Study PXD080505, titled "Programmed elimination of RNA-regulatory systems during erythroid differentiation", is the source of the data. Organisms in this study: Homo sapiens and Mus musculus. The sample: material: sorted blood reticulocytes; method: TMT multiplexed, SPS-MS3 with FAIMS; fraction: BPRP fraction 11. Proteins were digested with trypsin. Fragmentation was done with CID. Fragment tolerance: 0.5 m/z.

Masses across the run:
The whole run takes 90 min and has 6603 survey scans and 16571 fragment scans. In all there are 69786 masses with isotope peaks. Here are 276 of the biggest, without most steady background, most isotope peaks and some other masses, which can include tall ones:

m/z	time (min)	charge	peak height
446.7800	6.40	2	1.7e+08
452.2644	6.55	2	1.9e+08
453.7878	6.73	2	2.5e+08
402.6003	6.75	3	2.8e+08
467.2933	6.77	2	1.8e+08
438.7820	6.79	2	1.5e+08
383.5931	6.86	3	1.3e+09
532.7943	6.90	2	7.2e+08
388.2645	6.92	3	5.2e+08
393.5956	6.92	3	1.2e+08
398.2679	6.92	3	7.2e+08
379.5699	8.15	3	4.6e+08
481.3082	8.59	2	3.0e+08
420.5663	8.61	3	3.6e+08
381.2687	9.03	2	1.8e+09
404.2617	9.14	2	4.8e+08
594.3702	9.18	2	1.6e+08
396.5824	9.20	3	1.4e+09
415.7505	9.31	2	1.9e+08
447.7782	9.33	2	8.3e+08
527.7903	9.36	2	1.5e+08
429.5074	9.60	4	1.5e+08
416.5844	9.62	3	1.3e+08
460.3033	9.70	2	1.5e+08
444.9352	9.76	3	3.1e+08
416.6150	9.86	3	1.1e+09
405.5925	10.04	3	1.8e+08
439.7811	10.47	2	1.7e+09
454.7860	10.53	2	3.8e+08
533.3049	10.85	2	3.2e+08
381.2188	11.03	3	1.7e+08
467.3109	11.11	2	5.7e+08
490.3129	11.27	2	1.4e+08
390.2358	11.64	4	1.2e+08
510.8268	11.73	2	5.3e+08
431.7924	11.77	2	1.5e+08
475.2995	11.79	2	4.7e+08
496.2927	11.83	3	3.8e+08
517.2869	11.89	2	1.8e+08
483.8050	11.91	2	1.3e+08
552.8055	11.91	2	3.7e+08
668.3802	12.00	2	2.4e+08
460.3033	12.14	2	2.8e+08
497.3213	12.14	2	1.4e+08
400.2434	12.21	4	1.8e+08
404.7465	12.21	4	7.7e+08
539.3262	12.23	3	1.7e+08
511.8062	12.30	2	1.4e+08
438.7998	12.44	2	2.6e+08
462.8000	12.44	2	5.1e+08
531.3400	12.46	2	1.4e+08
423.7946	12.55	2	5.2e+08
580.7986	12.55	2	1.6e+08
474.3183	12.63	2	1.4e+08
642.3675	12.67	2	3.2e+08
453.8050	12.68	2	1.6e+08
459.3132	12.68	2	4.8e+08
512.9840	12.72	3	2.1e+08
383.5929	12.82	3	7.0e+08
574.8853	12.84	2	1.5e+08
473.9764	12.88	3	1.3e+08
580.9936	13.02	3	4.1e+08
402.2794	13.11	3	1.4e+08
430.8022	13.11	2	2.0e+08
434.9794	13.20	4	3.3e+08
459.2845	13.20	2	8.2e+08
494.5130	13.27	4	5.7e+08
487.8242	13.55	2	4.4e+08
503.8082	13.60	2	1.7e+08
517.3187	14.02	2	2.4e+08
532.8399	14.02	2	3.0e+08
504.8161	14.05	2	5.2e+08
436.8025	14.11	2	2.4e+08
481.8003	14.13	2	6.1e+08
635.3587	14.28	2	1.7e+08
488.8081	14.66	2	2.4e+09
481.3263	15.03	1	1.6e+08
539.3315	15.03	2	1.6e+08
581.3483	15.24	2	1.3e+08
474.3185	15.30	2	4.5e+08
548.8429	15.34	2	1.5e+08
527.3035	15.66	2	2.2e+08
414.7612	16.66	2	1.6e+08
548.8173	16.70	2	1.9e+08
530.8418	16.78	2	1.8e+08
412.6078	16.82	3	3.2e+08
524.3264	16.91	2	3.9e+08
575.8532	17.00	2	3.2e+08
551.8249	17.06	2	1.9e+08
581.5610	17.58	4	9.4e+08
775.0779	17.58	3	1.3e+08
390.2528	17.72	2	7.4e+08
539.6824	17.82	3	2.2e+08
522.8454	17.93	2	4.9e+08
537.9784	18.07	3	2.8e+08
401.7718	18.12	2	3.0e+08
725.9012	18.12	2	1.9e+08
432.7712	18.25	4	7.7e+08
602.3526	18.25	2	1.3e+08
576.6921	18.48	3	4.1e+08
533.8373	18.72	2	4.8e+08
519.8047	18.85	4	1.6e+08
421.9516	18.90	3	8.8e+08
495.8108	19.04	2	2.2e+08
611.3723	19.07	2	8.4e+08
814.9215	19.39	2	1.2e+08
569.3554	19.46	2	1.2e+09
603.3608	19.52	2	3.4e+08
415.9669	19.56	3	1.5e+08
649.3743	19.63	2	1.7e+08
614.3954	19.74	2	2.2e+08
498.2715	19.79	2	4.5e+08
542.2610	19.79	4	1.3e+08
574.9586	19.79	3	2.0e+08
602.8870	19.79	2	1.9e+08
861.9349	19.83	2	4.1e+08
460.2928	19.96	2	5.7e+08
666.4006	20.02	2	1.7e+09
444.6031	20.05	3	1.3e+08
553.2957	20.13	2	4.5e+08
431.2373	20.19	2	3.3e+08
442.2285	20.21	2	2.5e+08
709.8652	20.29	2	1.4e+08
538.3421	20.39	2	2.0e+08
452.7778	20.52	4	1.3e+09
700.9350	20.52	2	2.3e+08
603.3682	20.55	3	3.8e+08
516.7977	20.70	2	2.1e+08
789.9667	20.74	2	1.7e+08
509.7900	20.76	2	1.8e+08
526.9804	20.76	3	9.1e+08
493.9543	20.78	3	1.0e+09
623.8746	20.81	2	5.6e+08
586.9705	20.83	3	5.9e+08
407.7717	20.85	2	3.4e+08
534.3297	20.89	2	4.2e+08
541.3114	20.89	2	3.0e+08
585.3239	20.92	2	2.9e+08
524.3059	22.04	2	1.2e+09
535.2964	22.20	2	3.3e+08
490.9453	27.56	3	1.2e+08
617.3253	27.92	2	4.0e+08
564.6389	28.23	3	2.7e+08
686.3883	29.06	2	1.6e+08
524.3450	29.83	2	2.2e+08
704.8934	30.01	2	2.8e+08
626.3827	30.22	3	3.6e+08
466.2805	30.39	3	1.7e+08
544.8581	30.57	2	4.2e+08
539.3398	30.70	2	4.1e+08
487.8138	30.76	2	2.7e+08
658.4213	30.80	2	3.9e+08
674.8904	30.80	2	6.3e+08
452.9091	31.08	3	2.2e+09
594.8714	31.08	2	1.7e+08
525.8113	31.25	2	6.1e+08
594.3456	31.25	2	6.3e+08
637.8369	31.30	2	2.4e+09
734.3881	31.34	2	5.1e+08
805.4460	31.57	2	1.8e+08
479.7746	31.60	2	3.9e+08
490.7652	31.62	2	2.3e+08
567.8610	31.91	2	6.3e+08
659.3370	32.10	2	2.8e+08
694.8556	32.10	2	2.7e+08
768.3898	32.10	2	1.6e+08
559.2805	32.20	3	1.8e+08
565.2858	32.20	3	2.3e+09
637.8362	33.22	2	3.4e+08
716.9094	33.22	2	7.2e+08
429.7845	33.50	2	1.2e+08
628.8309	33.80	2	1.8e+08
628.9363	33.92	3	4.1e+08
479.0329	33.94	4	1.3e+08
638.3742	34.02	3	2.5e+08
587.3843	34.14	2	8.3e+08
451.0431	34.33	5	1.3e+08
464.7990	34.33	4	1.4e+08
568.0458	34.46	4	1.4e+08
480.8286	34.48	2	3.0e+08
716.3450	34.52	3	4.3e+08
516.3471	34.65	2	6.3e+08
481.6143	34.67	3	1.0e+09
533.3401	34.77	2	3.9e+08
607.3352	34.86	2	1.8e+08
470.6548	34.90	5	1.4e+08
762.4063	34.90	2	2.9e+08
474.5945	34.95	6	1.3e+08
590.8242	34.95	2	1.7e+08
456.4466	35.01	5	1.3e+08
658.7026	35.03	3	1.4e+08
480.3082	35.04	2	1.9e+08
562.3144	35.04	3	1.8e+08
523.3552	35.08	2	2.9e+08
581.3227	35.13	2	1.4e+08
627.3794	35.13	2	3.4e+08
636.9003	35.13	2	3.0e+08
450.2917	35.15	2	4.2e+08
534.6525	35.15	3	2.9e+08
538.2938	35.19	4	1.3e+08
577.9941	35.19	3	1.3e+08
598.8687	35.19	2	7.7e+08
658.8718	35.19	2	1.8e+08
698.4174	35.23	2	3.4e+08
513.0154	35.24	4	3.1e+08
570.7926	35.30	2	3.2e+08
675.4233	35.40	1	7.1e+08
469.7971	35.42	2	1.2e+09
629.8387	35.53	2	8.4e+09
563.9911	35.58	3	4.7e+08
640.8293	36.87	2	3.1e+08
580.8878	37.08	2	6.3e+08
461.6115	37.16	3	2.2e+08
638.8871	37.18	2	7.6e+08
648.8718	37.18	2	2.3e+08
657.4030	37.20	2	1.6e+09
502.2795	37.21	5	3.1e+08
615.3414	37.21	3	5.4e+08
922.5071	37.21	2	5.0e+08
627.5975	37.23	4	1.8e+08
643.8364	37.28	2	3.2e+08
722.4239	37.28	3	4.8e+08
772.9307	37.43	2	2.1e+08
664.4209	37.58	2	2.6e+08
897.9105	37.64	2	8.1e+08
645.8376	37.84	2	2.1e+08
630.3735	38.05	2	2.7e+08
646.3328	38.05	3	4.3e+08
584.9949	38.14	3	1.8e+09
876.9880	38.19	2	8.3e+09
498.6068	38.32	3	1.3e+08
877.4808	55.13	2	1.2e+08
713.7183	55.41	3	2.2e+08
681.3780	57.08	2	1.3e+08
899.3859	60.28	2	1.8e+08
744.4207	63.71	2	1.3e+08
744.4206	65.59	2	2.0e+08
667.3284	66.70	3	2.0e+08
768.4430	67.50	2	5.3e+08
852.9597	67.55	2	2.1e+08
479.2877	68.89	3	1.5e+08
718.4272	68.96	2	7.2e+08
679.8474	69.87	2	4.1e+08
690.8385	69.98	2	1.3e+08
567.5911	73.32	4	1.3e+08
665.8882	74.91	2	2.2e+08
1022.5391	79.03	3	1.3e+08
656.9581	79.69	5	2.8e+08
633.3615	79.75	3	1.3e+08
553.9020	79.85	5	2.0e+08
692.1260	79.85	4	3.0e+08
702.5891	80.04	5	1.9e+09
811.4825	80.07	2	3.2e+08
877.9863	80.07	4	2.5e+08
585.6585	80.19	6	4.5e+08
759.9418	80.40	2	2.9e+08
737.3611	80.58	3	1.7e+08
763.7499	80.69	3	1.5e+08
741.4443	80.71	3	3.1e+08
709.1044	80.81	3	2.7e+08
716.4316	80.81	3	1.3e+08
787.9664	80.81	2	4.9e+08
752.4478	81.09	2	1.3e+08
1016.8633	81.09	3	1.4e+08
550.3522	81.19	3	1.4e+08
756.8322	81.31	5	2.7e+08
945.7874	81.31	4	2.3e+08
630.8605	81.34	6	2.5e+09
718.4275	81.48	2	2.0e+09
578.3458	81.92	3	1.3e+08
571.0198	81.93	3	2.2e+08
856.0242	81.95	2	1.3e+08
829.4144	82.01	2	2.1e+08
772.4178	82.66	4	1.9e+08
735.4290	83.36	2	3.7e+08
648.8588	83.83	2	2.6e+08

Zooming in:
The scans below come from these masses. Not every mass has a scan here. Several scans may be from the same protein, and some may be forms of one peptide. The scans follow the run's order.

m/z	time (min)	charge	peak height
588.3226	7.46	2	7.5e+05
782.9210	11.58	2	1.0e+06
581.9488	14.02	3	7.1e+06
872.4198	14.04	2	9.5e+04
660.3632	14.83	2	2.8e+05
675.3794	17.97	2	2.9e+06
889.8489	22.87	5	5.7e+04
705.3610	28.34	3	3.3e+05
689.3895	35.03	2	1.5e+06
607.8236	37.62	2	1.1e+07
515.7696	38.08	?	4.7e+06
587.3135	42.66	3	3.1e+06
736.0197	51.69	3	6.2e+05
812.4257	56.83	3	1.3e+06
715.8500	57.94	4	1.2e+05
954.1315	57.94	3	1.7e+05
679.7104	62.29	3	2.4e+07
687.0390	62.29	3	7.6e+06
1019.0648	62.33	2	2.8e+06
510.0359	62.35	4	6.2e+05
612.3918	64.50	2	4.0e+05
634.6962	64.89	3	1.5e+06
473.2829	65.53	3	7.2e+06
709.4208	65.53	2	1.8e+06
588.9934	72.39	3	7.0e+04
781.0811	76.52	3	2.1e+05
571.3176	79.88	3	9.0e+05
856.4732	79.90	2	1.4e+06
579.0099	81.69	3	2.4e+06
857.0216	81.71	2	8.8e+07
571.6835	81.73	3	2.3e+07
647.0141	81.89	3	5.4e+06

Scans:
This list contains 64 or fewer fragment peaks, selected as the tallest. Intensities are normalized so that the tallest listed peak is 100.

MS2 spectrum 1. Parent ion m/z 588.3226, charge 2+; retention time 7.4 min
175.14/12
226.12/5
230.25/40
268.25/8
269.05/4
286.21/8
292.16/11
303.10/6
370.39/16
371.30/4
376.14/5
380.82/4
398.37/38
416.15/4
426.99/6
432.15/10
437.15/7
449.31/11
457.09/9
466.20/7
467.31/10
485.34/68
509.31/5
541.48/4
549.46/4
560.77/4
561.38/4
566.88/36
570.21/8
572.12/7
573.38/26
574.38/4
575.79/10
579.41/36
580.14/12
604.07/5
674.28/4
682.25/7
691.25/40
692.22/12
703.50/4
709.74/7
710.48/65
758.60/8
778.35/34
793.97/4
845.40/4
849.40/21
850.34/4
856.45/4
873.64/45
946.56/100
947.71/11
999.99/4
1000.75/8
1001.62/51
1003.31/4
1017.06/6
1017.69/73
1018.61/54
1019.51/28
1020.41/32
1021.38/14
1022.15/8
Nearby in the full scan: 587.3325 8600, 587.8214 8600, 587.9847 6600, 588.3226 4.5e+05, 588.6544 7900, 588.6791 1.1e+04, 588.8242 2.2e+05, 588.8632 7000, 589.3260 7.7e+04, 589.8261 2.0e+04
Peptide candidates:
  (+229.16)-PASPQYQR - 99%
Source protein: Sushi domain-containing protein 2 (Susd2, Q9DBX3)
Annotation: b3 at 485.34, b5 at 710.48, b7 at 1001.62, b6 at 873.64, y5 at 691.25, b2 at 398.37, p-H2O(2+) at 579.41, y6 at 778.35, y7 at 849.40, a2 at 370.39, y5 iso1 at 692.22, y1 at 175.14, y3-NH3 at 449.31, b3-H2O at 467.31, a3 at 457.09, y2-NH3 at 286.21, y3 at 466.20, y2 at 303.10, y5-NH3 at 674.28, b6-NH3 at 856.45, y7 iso1 at 850.34

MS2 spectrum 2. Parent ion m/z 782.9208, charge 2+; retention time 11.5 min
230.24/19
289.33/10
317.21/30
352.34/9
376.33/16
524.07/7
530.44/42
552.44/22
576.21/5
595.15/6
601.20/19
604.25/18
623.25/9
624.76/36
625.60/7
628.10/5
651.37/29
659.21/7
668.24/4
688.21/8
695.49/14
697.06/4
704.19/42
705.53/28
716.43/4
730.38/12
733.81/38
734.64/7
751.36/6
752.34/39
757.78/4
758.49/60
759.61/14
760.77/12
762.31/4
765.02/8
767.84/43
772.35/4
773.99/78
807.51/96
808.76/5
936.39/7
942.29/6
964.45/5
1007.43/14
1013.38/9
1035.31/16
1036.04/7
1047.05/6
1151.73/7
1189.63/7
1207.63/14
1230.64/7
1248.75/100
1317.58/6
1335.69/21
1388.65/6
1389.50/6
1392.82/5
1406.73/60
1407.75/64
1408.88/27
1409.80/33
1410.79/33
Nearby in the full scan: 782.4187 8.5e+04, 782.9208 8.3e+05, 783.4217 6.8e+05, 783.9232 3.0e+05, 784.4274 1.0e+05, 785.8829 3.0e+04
Peptide candidates: no peptide assigned

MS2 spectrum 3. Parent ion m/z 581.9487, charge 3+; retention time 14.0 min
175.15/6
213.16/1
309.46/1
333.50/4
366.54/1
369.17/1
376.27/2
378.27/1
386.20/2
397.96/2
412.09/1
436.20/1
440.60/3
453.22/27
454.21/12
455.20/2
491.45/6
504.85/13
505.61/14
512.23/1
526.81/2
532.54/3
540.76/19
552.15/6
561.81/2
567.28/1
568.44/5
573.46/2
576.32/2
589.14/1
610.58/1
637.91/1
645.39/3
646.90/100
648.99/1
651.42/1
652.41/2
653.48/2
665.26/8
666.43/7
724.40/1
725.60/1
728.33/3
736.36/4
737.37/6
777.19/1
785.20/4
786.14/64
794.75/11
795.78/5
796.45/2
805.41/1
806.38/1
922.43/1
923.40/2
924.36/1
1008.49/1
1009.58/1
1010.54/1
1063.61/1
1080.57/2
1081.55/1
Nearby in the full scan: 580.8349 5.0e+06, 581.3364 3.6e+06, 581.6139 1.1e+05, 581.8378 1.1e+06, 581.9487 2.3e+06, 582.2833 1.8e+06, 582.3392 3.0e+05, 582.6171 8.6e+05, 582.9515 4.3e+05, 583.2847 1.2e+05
Peptide candidates:
  (+229.16)-RYIC(+57.02)GEAPDYDR - 99%
Source protein: Glutathione S-transferase Mu 5 (Gstm5, P48774)
Annotation: y3 at 453.22, b7(2+) at 540.76, b6(2+) at 504.85, y5 at 665.26, y1 at 175.15, y4 at 568.44, y6 at 736.36, b3-NH3 at 645.39, p-H2O(3+) at 576.32

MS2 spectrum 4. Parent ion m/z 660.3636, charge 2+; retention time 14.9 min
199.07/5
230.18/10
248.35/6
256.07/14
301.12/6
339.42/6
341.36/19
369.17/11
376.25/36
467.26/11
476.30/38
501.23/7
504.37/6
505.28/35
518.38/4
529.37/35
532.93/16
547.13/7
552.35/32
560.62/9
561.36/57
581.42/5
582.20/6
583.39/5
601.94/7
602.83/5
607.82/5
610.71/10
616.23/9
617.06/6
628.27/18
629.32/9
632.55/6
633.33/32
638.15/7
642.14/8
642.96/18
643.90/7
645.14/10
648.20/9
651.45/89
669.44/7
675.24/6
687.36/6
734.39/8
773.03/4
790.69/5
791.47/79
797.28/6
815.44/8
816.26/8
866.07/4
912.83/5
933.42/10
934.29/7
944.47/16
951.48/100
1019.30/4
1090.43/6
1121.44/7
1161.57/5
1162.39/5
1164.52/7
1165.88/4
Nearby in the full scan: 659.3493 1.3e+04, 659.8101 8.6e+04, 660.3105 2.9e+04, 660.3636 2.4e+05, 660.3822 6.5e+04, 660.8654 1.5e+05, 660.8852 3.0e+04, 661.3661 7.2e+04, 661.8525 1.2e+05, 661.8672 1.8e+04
Peptide candidates:
  VVGIC(+57.02)GTQEK(+229.16) - 99%
Source protein: Prostaglandin reductase 2 (Ptgr2, Q8VDQ1)
Annotation: y6 at 951.48, p-H2O(2+) at 651.45, y5 at 791.47, y8(2+) at 561.36, y6(2+) at 476.30, y1 at 376.25, y2 at 505.28, b5 at 529.37, y8-H2O(2+) at 552.35, y3 at 633.33, a4 at 341.36, y7(2+) at 532.93, b9 at 944.47, b3 at 256.07, b4 at 369.17, y6-H2O(2+) at 467.26, y6-H2O at 933.42, y9(2+) at 610.71, b8 at 815.44, y4 at 734.39, b7-H2O at 669.44, a5 at 501.23, y6-H2O iso1 at 934.29, b8-H2O at 797.28, b7 at 687.36, b2 at 199.07

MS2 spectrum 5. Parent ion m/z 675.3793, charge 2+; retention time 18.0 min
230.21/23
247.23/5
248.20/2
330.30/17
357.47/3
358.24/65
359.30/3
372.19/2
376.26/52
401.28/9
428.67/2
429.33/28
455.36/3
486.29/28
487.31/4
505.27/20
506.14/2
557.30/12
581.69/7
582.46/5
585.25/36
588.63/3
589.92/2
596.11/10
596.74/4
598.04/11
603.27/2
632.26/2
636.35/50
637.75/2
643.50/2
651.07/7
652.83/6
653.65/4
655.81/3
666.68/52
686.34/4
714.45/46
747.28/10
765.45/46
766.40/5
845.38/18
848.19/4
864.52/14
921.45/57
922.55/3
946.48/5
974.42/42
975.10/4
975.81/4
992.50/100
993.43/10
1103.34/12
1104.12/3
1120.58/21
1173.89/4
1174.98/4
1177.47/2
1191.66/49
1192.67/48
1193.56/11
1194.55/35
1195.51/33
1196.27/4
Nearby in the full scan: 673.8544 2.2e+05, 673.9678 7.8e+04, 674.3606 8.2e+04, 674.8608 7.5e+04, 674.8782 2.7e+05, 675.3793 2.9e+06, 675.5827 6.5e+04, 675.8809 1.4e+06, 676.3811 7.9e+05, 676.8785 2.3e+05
Peptide candidates:
  (+229.16)-QAGVEMEK(+229.16) - 99%
Source protein: Protein mono-ADP-ribosyltransferase PARP9 (Parp9, Q8CAS9)
Annotation: y7 at 992.50, b1 at 358.24, y6 at 921.45, y1 at 376.26, p-H2O(2+) at 666.68, y3 at 636.35, y4 at 765.45, b5 at 714.45, b7 at 974.42, b4 at 585.25, b3 at 486.29, b2 at 429.33, y2 at 505.27, b6 at 845.38, a1 at 330.30, y5 at 864.52, a4 at 557.30, y4-H2O at 747.28, y7 iso1 at 993.43, a2 at 401.28, y4 iso1 at 766.40, a7 at 946.48, y6 iso1 at 922.55, y2 iso1 at 506.14

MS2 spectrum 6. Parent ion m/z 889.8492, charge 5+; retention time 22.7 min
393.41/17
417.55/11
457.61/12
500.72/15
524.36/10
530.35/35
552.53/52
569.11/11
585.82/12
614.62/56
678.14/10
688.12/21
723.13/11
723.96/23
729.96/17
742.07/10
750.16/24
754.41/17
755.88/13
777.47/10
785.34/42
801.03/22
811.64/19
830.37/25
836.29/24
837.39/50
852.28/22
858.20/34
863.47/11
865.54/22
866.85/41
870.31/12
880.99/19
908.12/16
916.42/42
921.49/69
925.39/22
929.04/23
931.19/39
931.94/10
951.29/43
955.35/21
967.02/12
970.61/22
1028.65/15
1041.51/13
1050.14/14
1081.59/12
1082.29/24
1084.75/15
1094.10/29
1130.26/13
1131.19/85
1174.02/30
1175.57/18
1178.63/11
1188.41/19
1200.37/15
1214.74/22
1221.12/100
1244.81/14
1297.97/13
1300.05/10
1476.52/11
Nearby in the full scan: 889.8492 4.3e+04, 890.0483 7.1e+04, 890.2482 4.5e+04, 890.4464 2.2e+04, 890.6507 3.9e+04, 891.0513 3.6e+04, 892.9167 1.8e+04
Peptide candidates:
  (+229.16)-AK(+229.16)PAAQSEEETATSPAASPTPQSAERS(+79.97)PSQEPSAPGK(+229.16) - 45%
  (+229.16)-AK(+229.16)PAAQSEEETATSPAASPTPQSAERSPS(+79.97)QEPSAPGK(+229.16) - 15%
  (+229.16)-AK(+229.16)PAAQSEEETATSPAASPTPQS(+79.97)AERSPSQEPSAPGK(+229.16) - 10%
  (+229.16)-AK(+229.16)PAAQSEEETATS(+79.97)PAASPTPQSAERSPSQEPSAPGK(+229.16) - 10%
Localization is not certain.
Source protein: Eukaryotic translation initiation factor 3 subunit B (Eif3b, Q8JZQ9), if the peptide is right
Annotation for the leading candidate: b31(3+) at 1221.12, y6 at 785.34, y3 at 530.35, y20(2+) at 1174.02, y18(2+) at 1082.29, b11(2+) or y21-H2O(3+) at 801.03, y6(2+) at 393.41, b18-H2O(2+) or a7 at 1084.75, y23-H3PO4(2+) or y22(2+) at 1244.81, b17(2+) at 1050.14

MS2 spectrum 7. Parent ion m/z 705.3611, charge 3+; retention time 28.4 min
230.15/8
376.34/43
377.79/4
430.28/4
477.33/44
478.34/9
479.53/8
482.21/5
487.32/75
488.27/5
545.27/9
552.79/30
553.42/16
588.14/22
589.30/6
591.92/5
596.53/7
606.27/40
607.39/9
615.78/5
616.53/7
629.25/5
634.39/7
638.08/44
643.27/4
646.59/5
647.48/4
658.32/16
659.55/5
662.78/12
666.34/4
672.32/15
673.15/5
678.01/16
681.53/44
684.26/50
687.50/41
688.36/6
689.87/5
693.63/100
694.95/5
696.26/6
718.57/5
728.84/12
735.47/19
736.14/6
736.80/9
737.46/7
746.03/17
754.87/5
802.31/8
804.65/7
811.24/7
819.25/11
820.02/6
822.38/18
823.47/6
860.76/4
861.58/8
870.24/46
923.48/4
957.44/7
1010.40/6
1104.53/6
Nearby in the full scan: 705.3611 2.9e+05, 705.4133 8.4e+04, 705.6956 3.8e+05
Peptide candidates:
  (+229.16)-SLDIGNQM(+15.99)STSEETK(+229.16) - 99%
Source protein: SCY1-like protein 2 (Scyl2, Q8CFE4)
Annotation: b14(2+) at 870.24, b10-H2O(2+) at 638.08, b11-H2O(2+) at 681.53, y2 at 477.33, y1 at 376.34, y3 at 606.27, b8(2+) at 552.79, y4 at 735.47, y5 at 822.38, b12-H2O(2+) at 746.03, b4 at 658.32, y11(2+) at 728.84, b13(2+) at 819.25, b3 at 545.27, y2 iso1 at 478.34, y3 iso1 at 607.39, b7 at 957.44, b8 at 1104.53, y5 iso1 at 823.47, y7 at 1010.40, b12(2+) at 754.87, b2 at 430.28, y6 at 923.48, y9(2+) at 643.27

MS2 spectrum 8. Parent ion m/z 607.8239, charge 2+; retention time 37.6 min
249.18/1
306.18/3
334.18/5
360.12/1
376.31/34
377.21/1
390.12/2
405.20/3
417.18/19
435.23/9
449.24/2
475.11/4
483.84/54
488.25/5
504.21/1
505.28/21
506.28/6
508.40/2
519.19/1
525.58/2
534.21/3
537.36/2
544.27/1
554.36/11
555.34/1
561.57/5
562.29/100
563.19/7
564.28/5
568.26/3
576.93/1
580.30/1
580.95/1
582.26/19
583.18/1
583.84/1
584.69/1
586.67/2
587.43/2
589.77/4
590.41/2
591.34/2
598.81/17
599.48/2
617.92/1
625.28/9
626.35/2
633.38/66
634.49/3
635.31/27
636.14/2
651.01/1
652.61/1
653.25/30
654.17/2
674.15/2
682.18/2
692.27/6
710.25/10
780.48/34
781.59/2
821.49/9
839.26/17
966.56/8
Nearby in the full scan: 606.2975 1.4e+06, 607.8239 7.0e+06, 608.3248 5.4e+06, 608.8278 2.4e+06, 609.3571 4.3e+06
Peptide candidates:
  FTWFAGEK(+229.16) - 99%
Source protein: Glutathione S-transferase Mu 5 (Gstm5, P48774)
Annotation: y3 at 562.29, y4 at 633.38, y6(2+) at 483.84, y1 at 376.31, y5 at 780.48, b5 at 653.25, b5-H2O at 635.31, y2 at 505.28, b4 at 582.26, b3-H2O at 417.18, p-H2O(2+) at 598.81, b7 at 839.26, a4 at 554.36, b6 at 710.25, b3 at 435.23, b7-H2O at 821.49, a5 at 625.28, y6 at 966.56, y3 iso1 at 563.19, b6-H2O at 692.27, y2 iso1 at 506.28, y2-NH3 at 488.25, y7(2+) at 534.21, y4 iso1 at 634.49, b5-H2O iso1 at 636.14, b5 iso1 at 654.17, y5 iso1 at 781.59, y1 iso1 at 377.21, b4 iso1 at 583.18

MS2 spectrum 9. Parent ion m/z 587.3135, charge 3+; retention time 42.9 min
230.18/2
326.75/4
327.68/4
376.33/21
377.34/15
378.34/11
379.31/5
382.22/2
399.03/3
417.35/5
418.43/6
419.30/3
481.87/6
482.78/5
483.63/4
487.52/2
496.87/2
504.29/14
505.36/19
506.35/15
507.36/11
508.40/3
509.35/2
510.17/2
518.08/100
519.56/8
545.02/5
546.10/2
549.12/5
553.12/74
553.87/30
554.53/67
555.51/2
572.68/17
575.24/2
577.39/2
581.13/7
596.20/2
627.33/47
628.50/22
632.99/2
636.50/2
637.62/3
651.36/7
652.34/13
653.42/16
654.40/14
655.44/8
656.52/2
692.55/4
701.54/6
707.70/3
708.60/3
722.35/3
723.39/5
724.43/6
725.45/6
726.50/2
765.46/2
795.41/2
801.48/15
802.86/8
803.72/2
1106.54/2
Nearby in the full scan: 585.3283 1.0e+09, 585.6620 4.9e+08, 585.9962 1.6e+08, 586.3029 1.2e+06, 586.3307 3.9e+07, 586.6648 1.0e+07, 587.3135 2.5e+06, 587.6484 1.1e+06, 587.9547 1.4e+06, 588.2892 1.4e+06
Peptide candidates:
  (+229.16)-TQDQLSAYPEK(+229.16) with a sodium ion in place of a proton (+21.982 Da); the site is not settled - 40%
Source protein: Trafficking protein particle complex 8 (Trappc8, A0A286YCX6), if the peptide is right
Annotation: y1 at 376.33, y2 at 505.36, y9(2+) at 651.36, b4 at 724.43, y4 at 765.46, b3 at 596.20

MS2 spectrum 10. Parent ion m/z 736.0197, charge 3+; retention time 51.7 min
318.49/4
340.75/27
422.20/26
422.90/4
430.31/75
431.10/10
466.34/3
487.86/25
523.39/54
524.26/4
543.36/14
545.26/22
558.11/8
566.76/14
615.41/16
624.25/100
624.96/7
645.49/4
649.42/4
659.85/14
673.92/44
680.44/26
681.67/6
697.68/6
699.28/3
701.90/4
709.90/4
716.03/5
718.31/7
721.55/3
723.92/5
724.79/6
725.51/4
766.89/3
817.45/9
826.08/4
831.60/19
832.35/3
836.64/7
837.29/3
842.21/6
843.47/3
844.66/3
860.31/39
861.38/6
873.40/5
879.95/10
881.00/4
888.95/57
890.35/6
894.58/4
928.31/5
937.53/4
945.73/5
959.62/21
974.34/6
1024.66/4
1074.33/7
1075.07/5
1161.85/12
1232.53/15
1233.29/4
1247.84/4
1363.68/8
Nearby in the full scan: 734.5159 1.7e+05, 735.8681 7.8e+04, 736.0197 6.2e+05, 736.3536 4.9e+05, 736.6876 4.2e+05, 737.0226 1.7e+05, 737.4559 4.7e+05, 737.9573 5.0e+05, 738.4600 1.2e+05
Peptide candidates:
  (+229.16)-IAEHYMASDVEWDPTGR - 99%
Source protein: Eukaryotic translation initiation factor 3 subunit B (Eif3b, Q8JZQ9)
Annotation: b9(2+) at 624.25, y4 at 430.31, b13(2+) at 888.95, b7(2+) at 523.39, b10(2+) at 673.92, y7 at 860.31, b4(2+) at 340.75, b4 at 680.44, b5(2+) at 422.20, b6(2+) at 487.86, y5 at 545.26, y8 at 959.62, b12(2+) at 831.60, b9-H2O(2+) at 615.41, y11 at 1232.53, b3 at 543.36, b8(2+) at 566.76, b13-H2O(2+) at 879.95, y12 at 1363.68, y7 iso1 at 861.38, b14(2+) at 937.53, y14(2+) at 832.35

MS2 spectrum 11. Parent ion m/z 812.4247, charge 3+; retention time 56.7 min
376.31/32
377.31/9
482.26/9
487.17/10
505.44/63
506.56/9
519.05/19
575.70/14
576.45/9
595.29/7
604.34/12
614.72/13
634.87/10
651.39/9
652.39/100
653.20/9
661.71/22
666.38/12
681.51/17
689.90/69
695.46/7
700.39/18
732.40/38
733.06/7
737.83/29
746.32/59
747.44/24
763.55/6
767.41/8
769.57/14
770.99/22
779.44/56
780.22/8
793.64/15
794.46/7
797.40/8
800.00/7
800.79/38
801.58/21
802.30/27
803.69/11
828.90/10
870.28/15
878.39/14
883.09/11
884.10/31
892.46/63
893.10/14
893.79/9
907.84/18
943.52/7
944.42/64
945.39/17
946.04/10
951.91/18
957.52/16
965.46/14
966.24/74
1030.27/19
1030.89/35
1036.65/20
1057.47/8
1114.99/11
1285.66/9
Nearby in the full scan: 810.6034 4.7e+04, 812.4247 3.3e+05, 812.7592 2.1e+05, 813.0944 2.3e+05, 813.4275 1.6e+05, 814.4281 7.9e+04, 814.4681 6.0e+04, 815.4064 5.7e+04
Peptide candidates:
  (+229.16)-HDIAIQENGNGLEYFEK(+229.16) - 99%
Source protein: Amidophosphoribosyltransferase (Ppat, Q8CIH9)
Annotation: y3 at 652.39, b15(2+) at 966.24, b11(2+) at 689.90, y5 at 944.42, b14(2+) at 892.46, y2 at 505.44, b12(2+) at 746.32, b5 at 779.44, b16(2+) at 1030.89, y1 at 376.31, b10(2+) at 661.71, b7 at 1036.65, b7(2+) at 519.05, y10(2+) at 700.39, y5 iso1 at 945.39, b8(2+) at 575.70, y8(2+) at 614.72, b4 at 666.38, b9(2+) at 604.34, y12(2+) at 828.90, b2 at 482.26, y9 at 1285.66, y3 iso1 at 653.20, y2 iso1 at 506.56, y1 iso1 at 377.31, y4-H2O at 797.40, y6 at 1057.47, b3 at 595.29

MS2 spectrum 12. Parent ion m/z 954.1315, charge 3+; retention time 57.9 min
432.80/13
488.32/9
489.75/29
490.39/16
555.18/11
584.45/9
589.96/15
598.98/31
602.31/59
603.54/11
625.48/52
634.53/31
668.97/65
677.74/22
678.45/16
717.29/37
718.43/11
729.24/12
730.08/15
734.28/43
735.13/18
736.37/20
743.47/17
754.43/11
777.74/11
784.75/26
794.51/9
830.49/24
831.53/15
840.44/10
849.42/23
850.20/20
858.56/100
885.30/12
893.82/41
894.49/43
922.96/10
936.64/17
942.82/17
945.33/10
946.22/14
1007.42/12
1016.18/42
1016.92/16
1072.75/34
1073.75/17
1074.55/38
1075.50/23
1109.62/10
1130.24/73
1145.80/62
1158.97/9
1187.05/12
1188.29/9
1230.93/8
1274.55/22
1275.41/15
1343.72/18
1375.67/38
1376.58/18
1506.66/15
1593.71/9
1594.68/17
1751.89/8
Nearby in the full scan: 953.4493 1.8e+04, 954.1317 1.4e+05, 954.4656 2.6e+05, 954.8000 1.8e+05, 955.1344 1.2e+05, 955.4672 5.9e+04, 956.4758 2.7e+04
Peptide candidates:
  (+229.16)-LQQHQNMSASMTEAEDLDGGSLLR - 99%
Source protein: Exocyst complex component 1 (Exoc1, Q8R3S6)
Annotation: b13(2+) at 858.56, b18(2+) at 1130.24, y6 at 602.31, b16(2+) at 1016.18, b14(2+) at 893.82, y10 at 1074.55, y13 at 1375.67, y7 at 717.29, b17(2+) at 1072.75, b9(2+) at 634.53, b8(2+) at 598.98, b6(2+) at 489.75, y8 at 830.49, b13-H2O(2+) at 849.42, y10 iso1 at 1075.50, b10(2+) at 677.74, y12 at 1274.55, b4 at 736.37, y13 iso1 at 1376.58, b23(2+) at 1343.72, b11(2+) at 743.47, y12 iso1 at 1275.41, y14 at 1506.66, y8 iso1 at 831.53, b5(2+) at 432.80, b16-NH3(2+) or b16-H2O(2+) at 1007.42, y7 iso1 at 718.43, b7(2+) at 555.18, y9 at 945.33, b7 at 1109.62, y15 at 1593.71, y4 at 488.32, b19(2+) at 1158.97, y17 at 1751.89, b21(2+) at 1230.93

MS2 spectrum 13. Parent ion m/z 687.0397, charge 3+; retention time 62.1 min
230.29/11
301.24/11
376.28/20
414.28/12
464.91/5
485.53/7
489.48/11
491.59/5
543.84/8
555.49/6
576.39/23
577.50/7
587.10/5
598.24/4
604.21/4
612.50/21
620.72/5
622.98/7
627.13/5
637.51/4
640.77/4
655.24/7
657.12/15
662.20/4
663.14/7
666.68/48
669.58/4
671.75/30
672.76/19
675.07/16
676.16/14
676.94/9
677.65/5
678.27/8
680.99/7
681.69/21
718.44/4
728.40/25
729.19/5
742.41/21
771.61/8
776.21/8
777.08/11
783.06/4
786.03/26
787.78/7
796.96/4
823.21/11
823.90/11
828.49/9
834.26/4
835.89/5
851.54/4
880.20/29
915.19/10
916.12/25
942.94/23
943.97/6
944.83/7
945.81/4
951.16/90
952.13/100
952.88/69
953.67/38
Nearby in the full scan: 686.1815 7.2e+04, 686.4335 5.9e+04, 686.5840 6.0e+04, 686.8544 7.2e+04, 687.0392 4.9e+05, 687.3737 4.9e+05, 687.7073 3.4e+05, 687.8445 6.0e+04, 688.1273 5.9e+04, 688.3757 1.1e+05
Peptide candidates:
  (+229.16)-AIANEC(+57.02)QANFISIK(+229.16) with a sodium ion in place of a proton (+21.982 Da) (unlocalised) - 90%
Source protein: Transitional endoplasmic reticulum ATPase (Vcp, Q01853)
Annotation: y13(2+) at 880.20, b12(2+) at 786.03, y3 at 576.39, b9(2+) at 612.50, b11(2+) at 742.41, y1 at 376.28, b2 at 414.28, b1 at 301.24, y2 at 489.48, y12(2+) at 823.90, b12-H2O(2+) at 777.08, y3 iso1 at 577.50

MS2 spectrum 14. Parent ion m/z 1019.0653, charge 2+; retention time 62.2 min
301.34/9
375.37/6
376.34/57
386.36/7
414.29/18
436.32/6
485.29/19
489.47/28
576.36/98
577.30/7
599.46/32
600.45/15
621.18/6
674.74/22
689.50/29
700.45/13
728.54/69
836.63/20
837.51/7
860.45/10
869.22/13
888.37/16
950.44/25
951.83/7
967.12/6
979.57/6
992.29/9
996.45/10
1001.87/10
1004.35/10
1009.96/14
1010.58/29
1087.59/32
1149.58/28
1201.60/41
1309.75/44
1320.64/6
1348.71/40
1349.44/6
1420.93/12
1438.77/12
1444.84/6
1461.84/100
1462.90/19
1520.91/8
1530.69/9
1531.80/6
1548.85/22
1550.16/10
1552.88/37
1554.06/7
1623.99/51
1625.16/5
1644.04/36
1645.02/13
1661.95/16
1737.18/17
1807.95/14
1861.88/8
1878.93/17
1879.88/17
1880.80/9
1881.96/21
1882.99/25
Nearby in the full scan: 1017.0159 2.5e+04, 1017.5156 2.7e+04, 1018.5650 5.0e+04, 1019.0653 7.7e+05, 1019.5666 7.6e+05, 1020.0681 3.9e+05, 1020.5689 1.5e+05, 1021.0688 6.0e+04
Relative to scan 13, this peptide measures about 21.98 Da lighter. The peaks in common include that scan's b1, b2, y1, y2 and y3. Moved by the same mass, divided by the ion's charge: that scan's y13(2+) to 869.22.
Peptide candidates:
  (+229.16)-AIANEC(+57.02)QANFISIK(+229.16) - 99%
Source protein: Transitional endoplasmic reticulum ATPase (Vcp, Q01853)
Annotation: b11 at 1461.84, y3 at 576.36, b5 at 728.54, y1 at 376.34, y12 at 1623.99, y9 at 1309.75, b9 at 1201.60, b10 at 1348.71, y11 at 1552.88, b8 at 1087.59, b4 at 599.46, y4 at 689.50, y2 at 489.47, b12 at 1548.85, y5 at 836.63, b11 iso1 at 1462.90, b3 at 485.29, b2 at 414.29, b6 at 888.37, b13 at 1661.95, b4 iso1 at 600.45, p-H2O(2+) at 1009.96, y13(2+) at 869.22, a5 at 700.45, y10 at 1438.77, a6 at 860.45, b1 at 301.34, y5 iso1 at 837.51, y3 iso1 at 577.30, y11 iso1 at 1554.06, a2 at 386.36, b11-NH3 at 1444.84, a10 at 1320.64, y12 iso1 at 1625.16

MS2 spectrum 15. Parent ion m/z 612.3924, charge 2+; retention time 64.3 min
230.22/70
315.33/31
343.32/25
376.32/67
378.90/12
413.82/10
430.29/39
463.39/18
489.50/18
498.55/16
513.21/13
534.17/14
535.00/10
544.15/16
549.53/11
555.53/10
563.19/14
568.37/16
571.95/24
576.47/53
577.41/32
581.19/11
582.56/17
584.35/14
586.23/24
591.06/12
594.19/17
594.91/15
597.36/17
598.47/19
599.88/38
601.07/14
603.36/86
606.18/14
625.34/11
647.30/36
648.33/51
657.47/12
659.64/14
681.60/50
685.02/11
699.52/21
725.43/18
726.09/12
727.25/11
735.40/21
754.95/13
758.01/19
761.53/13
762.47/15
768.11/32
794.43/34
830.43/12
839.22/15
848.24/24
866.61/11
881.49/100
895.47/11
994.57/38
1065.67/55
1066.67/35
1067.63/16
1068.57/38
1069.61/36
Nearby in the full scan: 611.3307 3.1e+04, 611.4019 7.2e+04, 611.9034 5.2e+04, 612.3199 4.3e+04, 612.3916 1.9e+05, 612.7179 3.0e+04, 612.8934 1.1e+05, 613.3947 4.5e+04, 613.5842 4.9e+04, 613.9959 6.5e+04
Peptide candidates:
  (+229.16)-LSFASLK(+229.16) - 99%
Source protein: Complement decay-accelerating factor, GPI-anchored (Cd55, Q61475) (or a close relative)
Annotation: y6 at 881.49, p-H2O(2+) at 603.36, y1 at 376.32, y3 at 576.47, b4 at 648.33, b2 at 430.29, y4 at 647.30, y5 at 794.43, a1 at 315.33, b1 at 343.32, b5 at 735.40, y2 at 489.50, b6-H2O at 830.43, a3 at 549.53

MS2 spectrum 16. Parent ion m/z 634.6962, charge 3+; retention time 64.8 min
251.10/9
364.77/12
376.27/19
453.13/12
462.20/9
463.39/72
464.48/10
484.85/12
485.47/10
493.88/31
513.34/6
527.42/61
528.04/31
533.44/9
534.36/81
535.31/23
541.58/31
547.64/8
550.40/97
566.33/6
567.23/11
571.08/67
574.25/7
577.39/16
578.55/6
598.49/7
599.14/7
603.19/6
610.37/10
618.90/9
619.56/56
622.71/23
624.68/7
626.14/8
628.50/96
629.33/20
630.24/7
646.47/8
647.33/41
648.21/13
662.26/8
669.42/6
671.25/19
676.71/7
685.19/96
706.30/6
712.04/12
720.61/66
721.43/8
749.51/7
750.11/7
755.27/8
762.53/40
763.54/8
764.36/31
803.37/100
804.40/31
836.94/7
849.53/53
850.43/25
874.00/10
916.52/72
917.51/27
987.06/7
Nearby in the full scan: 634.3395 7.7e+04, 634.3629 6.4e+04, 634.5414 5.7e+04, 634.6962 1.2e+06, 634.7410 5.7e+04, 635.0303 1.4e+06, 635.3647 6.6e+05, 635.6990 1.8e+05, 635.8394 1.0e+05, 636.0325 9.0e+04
Peptide candidates:
  (+229.16)-SIFPEIHSDLASK(+229.16) - 99%
Source protein: Rho GTPase-activating protein 17 (Arhgap17, Q3UIA2)
Annotation: b5 at 803.37, y8(2+) at 550.40, b9(2+) at 628.50, b10(2+) at 685.19, y3 at 534.36, b6 at 916.52, y2 at 463.39, b8(2+) at 571.08, b11(2+) at 720.61, b7(2+) at 527.42, b9-H2O(2+) at 619.56, y6 at 849.53, y4 at 647.33, y5 at 762.53, b12(2+) at 764.36, y7(2+) at 493.88, b5 iso1 at 804.40, b6 iso1 at 917.51, y6 iso1 at 850.43, y3 iso1 at 535.31, y1 at 376.27, b3 at 577.39, y4 iso1 at 648.21, y7-H2O(2+) at 484.85, y2 iso1 at 464.48, y5 iso1 at 763.54, a4 at 646.47, b3 iso1 at 578.55

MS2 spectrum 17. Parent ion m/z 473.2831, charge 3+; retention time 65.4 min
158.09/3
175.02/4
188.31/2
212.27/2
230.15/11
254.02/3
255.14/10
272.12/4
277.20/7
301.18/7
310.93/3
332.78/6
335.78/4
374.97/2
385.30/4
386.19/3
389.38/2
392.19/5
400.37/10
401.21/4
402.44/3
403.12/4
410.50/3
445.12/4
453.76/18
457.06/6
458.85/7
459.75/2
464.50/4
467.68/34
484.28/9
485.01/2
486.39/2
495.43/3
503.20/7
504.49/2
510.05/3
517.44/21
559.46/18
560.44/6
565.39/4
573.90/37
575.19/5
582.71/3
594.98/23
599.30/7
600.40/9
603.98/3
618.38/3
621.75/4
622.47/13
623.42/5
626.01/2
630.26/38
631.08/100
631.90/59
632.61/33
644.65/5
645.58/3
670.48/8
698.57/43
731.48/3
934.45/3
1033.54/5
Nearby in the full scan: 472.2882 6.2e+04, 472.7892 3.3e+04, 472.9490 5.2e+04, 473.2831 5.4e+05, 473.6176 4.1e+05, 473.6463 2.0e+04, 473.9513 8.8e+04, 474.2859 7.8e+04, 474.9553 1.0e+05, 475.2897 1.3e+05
Peptide candidates:
  (+229.16)-AVAQALEVIPR with a sodium ion in place of a proton (+21.982 Da) (unlocalised) - 90%
Source protein: T-complex protein 1 subunit gamma (Cct3, P80318)
Annotation: b9(2+) at 573.90, b8(2+) at 517.44, y10(2+) at 559.46, b10(2+) at 622.47, y2-NH3 at 255.14, b2 at 400.37, y4 at 484.28, b5 at 670.48, b4 at 599.30, b1 at 301.18, b8 at 1033.54, b6(2+) at 392.19, y2 at 272.12, y1 at 175.02, y3 at 385.30, b5(2+) at 335.78, b7 at 934.45, y1-NH3 at 158.09

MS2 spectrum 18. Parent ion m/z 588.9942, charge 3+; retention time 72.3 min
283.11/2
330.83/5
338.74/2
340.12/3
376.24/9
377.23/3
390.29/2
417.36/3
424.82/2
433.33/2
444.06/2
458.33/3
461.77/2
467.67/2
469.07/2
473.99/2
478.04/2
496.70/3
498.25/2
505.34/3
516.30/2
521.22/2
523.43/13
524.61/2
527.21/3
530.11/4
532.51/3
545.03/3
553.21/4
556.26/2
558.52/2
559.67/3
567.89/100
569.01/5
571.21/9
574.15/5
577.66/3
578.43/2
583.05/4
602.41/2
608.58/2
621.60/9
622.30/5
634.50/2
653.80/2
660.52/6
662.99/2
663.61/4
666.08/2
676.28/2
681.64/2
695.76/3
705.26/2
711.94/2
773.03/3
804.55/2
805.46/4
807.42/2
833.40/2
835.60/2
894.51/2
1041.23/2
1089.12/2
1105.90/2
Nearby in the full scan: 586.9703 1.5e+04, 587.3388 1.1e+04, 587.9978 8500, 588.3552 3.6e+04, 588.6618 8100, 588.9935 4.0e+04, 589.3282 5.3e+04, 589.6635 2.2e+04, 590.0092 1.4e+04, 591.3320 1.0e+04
Peptide candidates:
  (+229.16)-LWM(+15.99)GPQFHFK(+229.16) - 98%
Source protein: BCAS3 microtubule associated cell migration factor (Bcas3, Q8CCN5)
Annotation: y2 at 523.43, b8(2+) at 621.60, y1 at 376.24, y3 at 660.52, y1 iso1 at 377.23, y2 iso1 at 524.61

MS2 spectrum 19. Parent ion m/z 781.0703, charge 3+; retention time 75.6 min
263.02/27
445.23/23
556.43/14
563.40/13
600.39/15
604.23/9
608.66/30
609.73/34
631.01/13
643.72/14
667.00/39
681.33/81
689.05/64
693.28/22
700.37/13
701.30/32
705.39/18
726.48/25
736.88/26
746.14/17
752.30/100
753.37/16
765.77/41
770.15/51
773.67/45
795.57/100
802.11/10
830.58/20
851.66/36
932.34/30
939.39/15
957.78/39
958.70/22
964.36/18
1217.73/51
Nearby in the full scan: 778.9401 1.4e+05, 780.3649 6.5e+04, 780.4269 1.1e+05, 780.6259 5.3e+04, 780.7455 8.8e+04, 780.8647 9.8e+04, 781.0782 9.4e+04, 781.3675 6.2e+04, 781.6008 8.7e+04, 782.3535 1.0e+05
Peptide candidates:
  (+229.16)-VVETDPSPYC(+57.02)IVAPDTVIH - 90%
Source protein: Transitional endoplasmic reticulum ATPase (Vcp, Q01853)
Annotation: b12(2+) at 795.57, y7 at 752.30, y6 at 681.33, b9 at 1217.73, b5 at 773.67, y17(2+) at 957.78, y8 at 851.66, b9(2+) at 609.73, y12(2+) at 693.28, b11(2+) at 746.14, y7 iso1 at 753.37, b9-H2O(2+) at 600.39

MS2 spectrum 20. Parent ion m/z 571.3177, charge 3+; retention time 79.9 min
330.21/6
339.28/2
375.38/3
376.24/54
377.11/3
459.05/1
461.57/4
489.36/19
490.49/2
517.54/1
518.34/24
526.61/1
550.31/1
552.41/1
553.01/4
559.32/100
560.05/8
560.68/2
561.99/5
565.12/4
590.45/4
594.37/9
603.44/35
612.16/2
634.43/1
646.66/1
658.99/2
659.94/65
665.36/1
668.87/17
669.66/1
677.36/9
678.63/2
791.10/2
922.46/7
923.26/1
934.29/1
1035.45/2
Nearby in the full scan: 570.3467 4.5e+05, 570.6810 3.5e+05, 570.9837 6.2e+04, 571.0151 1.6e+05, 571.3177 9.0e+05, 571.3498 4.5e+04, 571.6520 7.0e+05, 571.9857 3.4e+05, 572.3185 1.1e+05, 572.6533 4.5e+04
Peptide candidates:
  (+229.16)-MALDDM(+15.99)ISTLK(+229.16) - 98%
Source protein: T-complex protein 1 subunit gamma (Cct3, P80318)
Annotation: b10-H2O(2+) at 659.94, y1 at 376.24, b9-H2O(2+) at 603.44, b7(2+) at 518.34, y2 at 489.36, b10(2+) at 668.87, y4 at 677.36, b6 at 922.46, b8(2+) at 561.99, b6(2+) at 461.57, b8-H2O(2+) at 553.01, y3 at 590.45, y1 iso1 at 377.11, y2 iso1 at 490.49, b9(2+) at 612.16, b6 iso1 at 923.26

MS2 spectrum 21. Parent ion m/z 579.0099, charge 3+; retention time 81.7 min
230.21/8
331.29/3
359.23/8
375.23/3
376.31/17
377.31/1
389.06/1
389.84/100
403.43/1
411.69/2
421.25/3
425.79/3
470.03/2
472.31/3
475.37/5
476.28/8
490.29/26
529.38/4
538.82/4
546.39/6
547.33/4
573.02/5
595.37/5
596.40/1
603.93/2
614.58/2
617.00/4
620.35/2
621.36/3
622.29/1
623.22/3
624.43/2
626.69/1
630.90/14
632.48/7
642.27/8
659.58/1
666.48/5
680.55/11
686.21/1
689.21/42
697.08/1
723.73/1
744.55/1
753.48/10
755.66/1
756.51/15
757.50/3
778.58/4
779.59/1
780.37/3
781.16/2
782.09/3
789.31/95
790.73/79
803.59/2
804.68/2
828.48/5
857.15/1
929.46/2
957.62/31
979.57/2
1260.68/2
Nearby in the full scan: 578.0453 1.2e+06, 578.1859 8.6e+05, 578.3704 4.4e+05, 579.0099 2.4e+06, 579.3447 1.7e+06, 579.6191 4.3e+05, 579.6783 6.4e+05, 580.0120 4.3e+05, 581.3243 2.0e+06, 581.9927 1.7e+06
Peptide candidates:
  (+229.16)-ELGIWEPLAVK(+229.16) and a sodium ion in place of a proton (+21.982 Da), position not fixed by the fragments - 90%
Source protein: T-complex protein 1 subunit gamma (Cct3, P80318)
Annotation: y10(2+) at 689.21, b6(2+) at 490.29, y1 at 376.31, y5 at 756.51, b9(2+) at 630.90, b10(2+) at 680.55, b4 at 642.27, y9(2+) at 632.48, y3 at 546.39, b5 at 828.48, y2 at 475.37, b2 at 472.31, a1 at 331.29, y5 iso1 at 757.50, y8(2+) at 603.93, b9 at 1260.68, y1 iso1 at 377.31

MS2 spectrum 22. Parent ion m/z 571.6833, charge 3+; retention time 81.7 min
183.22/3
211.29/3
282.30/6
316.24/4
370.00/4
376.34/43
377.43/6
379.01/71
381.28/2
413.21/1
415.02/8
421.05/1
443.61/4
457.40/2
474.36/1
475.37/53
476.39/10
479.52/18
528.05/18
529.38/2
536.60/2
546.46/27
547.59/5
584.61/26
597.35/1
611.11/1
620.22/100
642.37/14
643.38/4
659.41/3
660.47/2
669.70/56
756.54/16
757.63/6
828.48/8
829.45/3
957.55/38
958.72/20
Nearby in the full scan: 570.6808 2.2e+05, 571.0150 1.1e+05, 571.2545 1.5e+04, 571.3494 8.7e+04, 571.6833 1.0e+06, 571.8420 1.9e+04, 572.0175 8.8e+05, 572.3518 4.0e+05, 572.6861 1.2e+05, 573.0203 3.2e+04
Relative to scan 21, this peptide measures about 21.98 Da lighter. The peaks in common include that scan's b4, b5, y1, y2, y3 and y5. Moved by the same mass, divided by the ion's charge: that scan's b6(2+) to 479.52, b9(2+) to 620.22, b10(2+) to 669.70.
Peptide candidates:
  (+229.16)-ELGIWEPLAVK(+229.16) - 99%
Source protein: T-complex protein 1 subunit gamma (Cct3, P80318)
Annotation: b9(2+) at 620.22, y5(2+) at 379.01, b10(2+) at 669.70, y2 at 475.37, y1 at 376.34, b6 at 957.55, y3 at 546.46, b8(2+) at 584.61, b6 iso1 at 958.72, b7(2+) at 528.05, b6(2+) at 479.52, y5 at 756.54, b4 at 642.37, y2 iso1 at 476.39, b5 at 828.48, b5(2+) at 415.02, y1 iso1 at 377.43, y5 iso1 at 757.63, y3 iso1 at 547.59, y6(2+) at 443.61, b4 iso1 at 643.38, b5 iso1 at 829.45, y4 at 659.41, y7(2+) at 536.60, y4 iso1 at 660.47, b3 at 529.38

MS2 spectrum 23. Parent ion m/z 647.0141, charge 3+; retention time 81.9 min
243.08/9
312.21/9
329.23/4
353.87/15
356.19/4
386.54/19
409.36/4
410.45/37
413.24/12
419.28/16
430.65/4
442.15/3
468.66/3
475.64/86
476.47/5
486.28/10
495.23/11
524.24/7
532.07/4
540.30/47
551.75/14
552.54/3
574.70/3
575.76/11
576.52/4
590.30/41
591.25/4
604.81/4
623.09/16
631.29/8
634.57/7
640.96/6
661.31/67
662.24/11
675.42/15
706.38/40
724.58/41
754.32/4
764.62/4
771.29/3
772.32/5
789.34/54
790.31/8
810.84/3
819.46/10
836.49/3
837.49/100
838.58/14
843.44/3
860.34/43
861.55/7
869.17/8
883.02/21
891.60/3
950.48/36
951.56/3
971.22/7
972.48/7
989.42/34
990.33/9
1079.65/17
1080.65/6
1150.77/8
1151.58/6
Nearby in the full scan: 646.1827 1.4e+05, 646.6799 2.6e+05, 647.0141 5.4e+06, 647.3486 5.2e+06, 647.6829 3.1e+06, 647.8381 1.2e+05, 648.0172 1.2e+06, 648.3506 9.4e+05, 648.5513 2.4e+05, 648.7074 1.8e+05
Peptide candidates:
  (+229.16)-FFVTLLEAQADYHR - 99%
Source protein: Rho GTPase-activating protein 17 (Arhgap17, Q3UIA2)
Annotation: b5 at 837.49, y5 at 661.31, y6 at 789.34, b7(2+) at 540.30, y7 at 860.34, y4 at 590.30, b4-H2O at 706.38, b6 at 950.48, y8 at 989.42, b13(2+) at 883.02, b7 at 1079.65, b5(2+) at 419.28, b10(2+) at 675.42, y9(2+) at 551.75, b5 iso1 at 838.58, y5 iso1 at 662.24, y8(2+) at 495.23, b8(2+) at 575.76, y8-H2O(2+) at 486.28, b5-H2O at 819.46, y2 at 312.21, y8 iso1 at 990.33, b8 at 1150.77, y6 iso1 at 790.31, b2 at 524.24, b7 iso1 at 1080.65, b8 iso1 at 1151.58, y6-NH3 at 772.32, y4 iso1 at 591.25, y7(2+) at 430.65, y6-H2O at 771.29, b6 iso1 at 951.56

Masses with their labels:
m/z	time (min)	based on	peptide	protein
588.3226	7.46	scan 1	(+229.16)-PASPQYQR	Susd2
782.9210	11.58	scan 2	not assigned	-
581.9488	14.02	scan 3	(+229.16)-RYIC(+57.02)GEAPDYDR	Gstm5
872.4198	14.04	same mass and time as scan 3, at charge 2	(+229.16)-RYIC(+57.02)GEAPDYDR	Gstm5
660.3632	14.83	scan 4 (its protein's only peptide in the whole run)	VVGIC(+57.02)GTQEK(+229.16)	Ptgr2 (rests on one peptide)
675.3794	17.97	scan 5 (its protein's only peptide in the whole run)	(+229.16)-QAGVEMEK(+229.16)	Parp9 (rests on one peptide)
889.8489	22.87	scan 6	(+229.16)-AK(+229.16)PAAQSEEETATSPAASPTPQSAERS(+79.97)PSQEPSAPGK(+229.16) (only a guess)	Eif3b, if the peptide is right
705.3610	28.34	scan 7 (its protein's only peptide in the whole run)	(+229.16)-SLDIGNQM(+15.99)STSEETK(+229.16)	Scyl2 (rests on one peptide)
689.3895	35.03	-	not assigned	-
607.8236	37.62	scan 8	FTWFAGEK(+229.16)	Gstm5
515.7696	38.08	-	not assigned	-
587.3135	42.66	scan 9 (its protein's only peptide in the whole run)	(+229.16)-TQDQLSAYPEK(+229.16) + a sodium ion in place of a proton (+21.982 Da) (site open) (only a guess)	Trappc8, if the peptide is right (rests on one peptide)
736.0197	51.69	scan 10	(+229.16)-IAEHYMASDVEWDPTGR	Eif3b
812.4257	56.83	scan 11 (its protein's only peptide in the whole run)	(+229.16)-HDIAIQENGNGLEYFEK(+229.16)	Ppat (rests on one peptide)
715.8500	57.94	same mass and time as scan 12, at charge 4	(+229.16)-LQQHQNMSASMTEAEDLDGGSLLR	Exoc1
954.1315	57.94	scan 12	(+229.16)-LQQHQNMSASMTEAEDLDGGSLLR	Exoc1
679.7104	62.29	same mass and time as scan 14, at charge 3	(+229.16)-AIANEC(+57.02)QANFISIK(+229.16)	Vcp
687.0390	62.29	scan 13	(+229.16)-AIANEC(+57.02)QANFISIK(+229.16), carrying a sodium ion in place of a proton (+21.982 Da) at an undetermined site	Vcp
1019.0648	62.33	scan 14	(+229.16)-AIANEC(+57.02)QANFISIK(+229.16)	Vcp
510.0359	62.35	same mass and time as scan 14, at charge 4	(+229.16)-AIANEC(+57.02)QANFISIK(+229.16)	Vcp
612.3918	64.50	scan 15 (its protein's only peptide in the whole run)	(+229.16)-LSFASLK(+229.16)	Cd55 (or a close relative) (rests on one peptide)
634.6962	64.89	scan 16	(+229.16)-SIFPEIHSDLASK(+229.16)	Arhgap17
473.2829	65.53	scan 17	(+229.16)-AVAQALEVIPR with a sodium ion in place of a proton (+21.982 Da) (unlocalised)	Cct3
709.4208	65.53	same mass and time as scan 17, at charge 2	(+229.16)-AVAQALEVIPR + a sodium ion in place of a proton (+21.982 Da) (site open)	Cct3
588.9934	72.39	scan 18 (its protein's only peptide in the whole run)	(+229.16)-LWM(+15.99)GPQFHFK(+229.16)	Bcas3 (rests on one peptide)
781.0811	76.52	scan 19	(+229.16)-VVETDPSPYC(+57.02)IVAPDTVIH	Vcp
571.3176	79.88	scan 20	(+229.16)-MALDDM(+15.99)ISTLK(+229.16)	Cct3
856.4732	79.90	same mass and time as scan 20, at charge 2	(+229.16)-MALDDM(+15.99)ISTLK(+229.16)	Cct3
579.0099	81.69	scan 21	(+229.16)-ELGIWEPLAVK(+229.16) with a sodium ion in place of a proton (+21.982 Da); the site is not settled	Cct3
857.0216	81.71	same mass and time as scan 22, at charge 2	(+229.16)-ELGIWEPLAVK(+229.16)	Cct3
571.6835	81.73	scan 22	(+229.16)-ELGIWEPLAVK(+229.16)	Cct3
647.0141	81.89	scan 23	(+229.16)-FFVTLLEAQADYHR	Arhgap17

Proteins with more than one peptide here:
- Scans 3 and 8: 2 peptides of Glutathione S-transferase Mu 5 (Gstm5, P48774). These scans cover residues 35-46 and 148-155 of its 224 residues.
- Scans 13, 14 and 19: 2 peptides of Transitional endoplasmic reticulum ATPase (Vcp, Q01853). These scans cover residues 165-183 and 530-543 of its 806 residues.
- Scans 16 and 23: 2 peptides of Rho GTPase-activating protein 17 (Arhgap17, Q3UIA2). These scans cover residues 211-224 and 815-827 of its 846 residues.
- Scans 17, 20, 21 and 22: 3 peptides of T-complex protein 1 subunit gamma (Cct3, P80318). These scans cover residues 128-138, 439-449 and 492-502 of its 545 residues.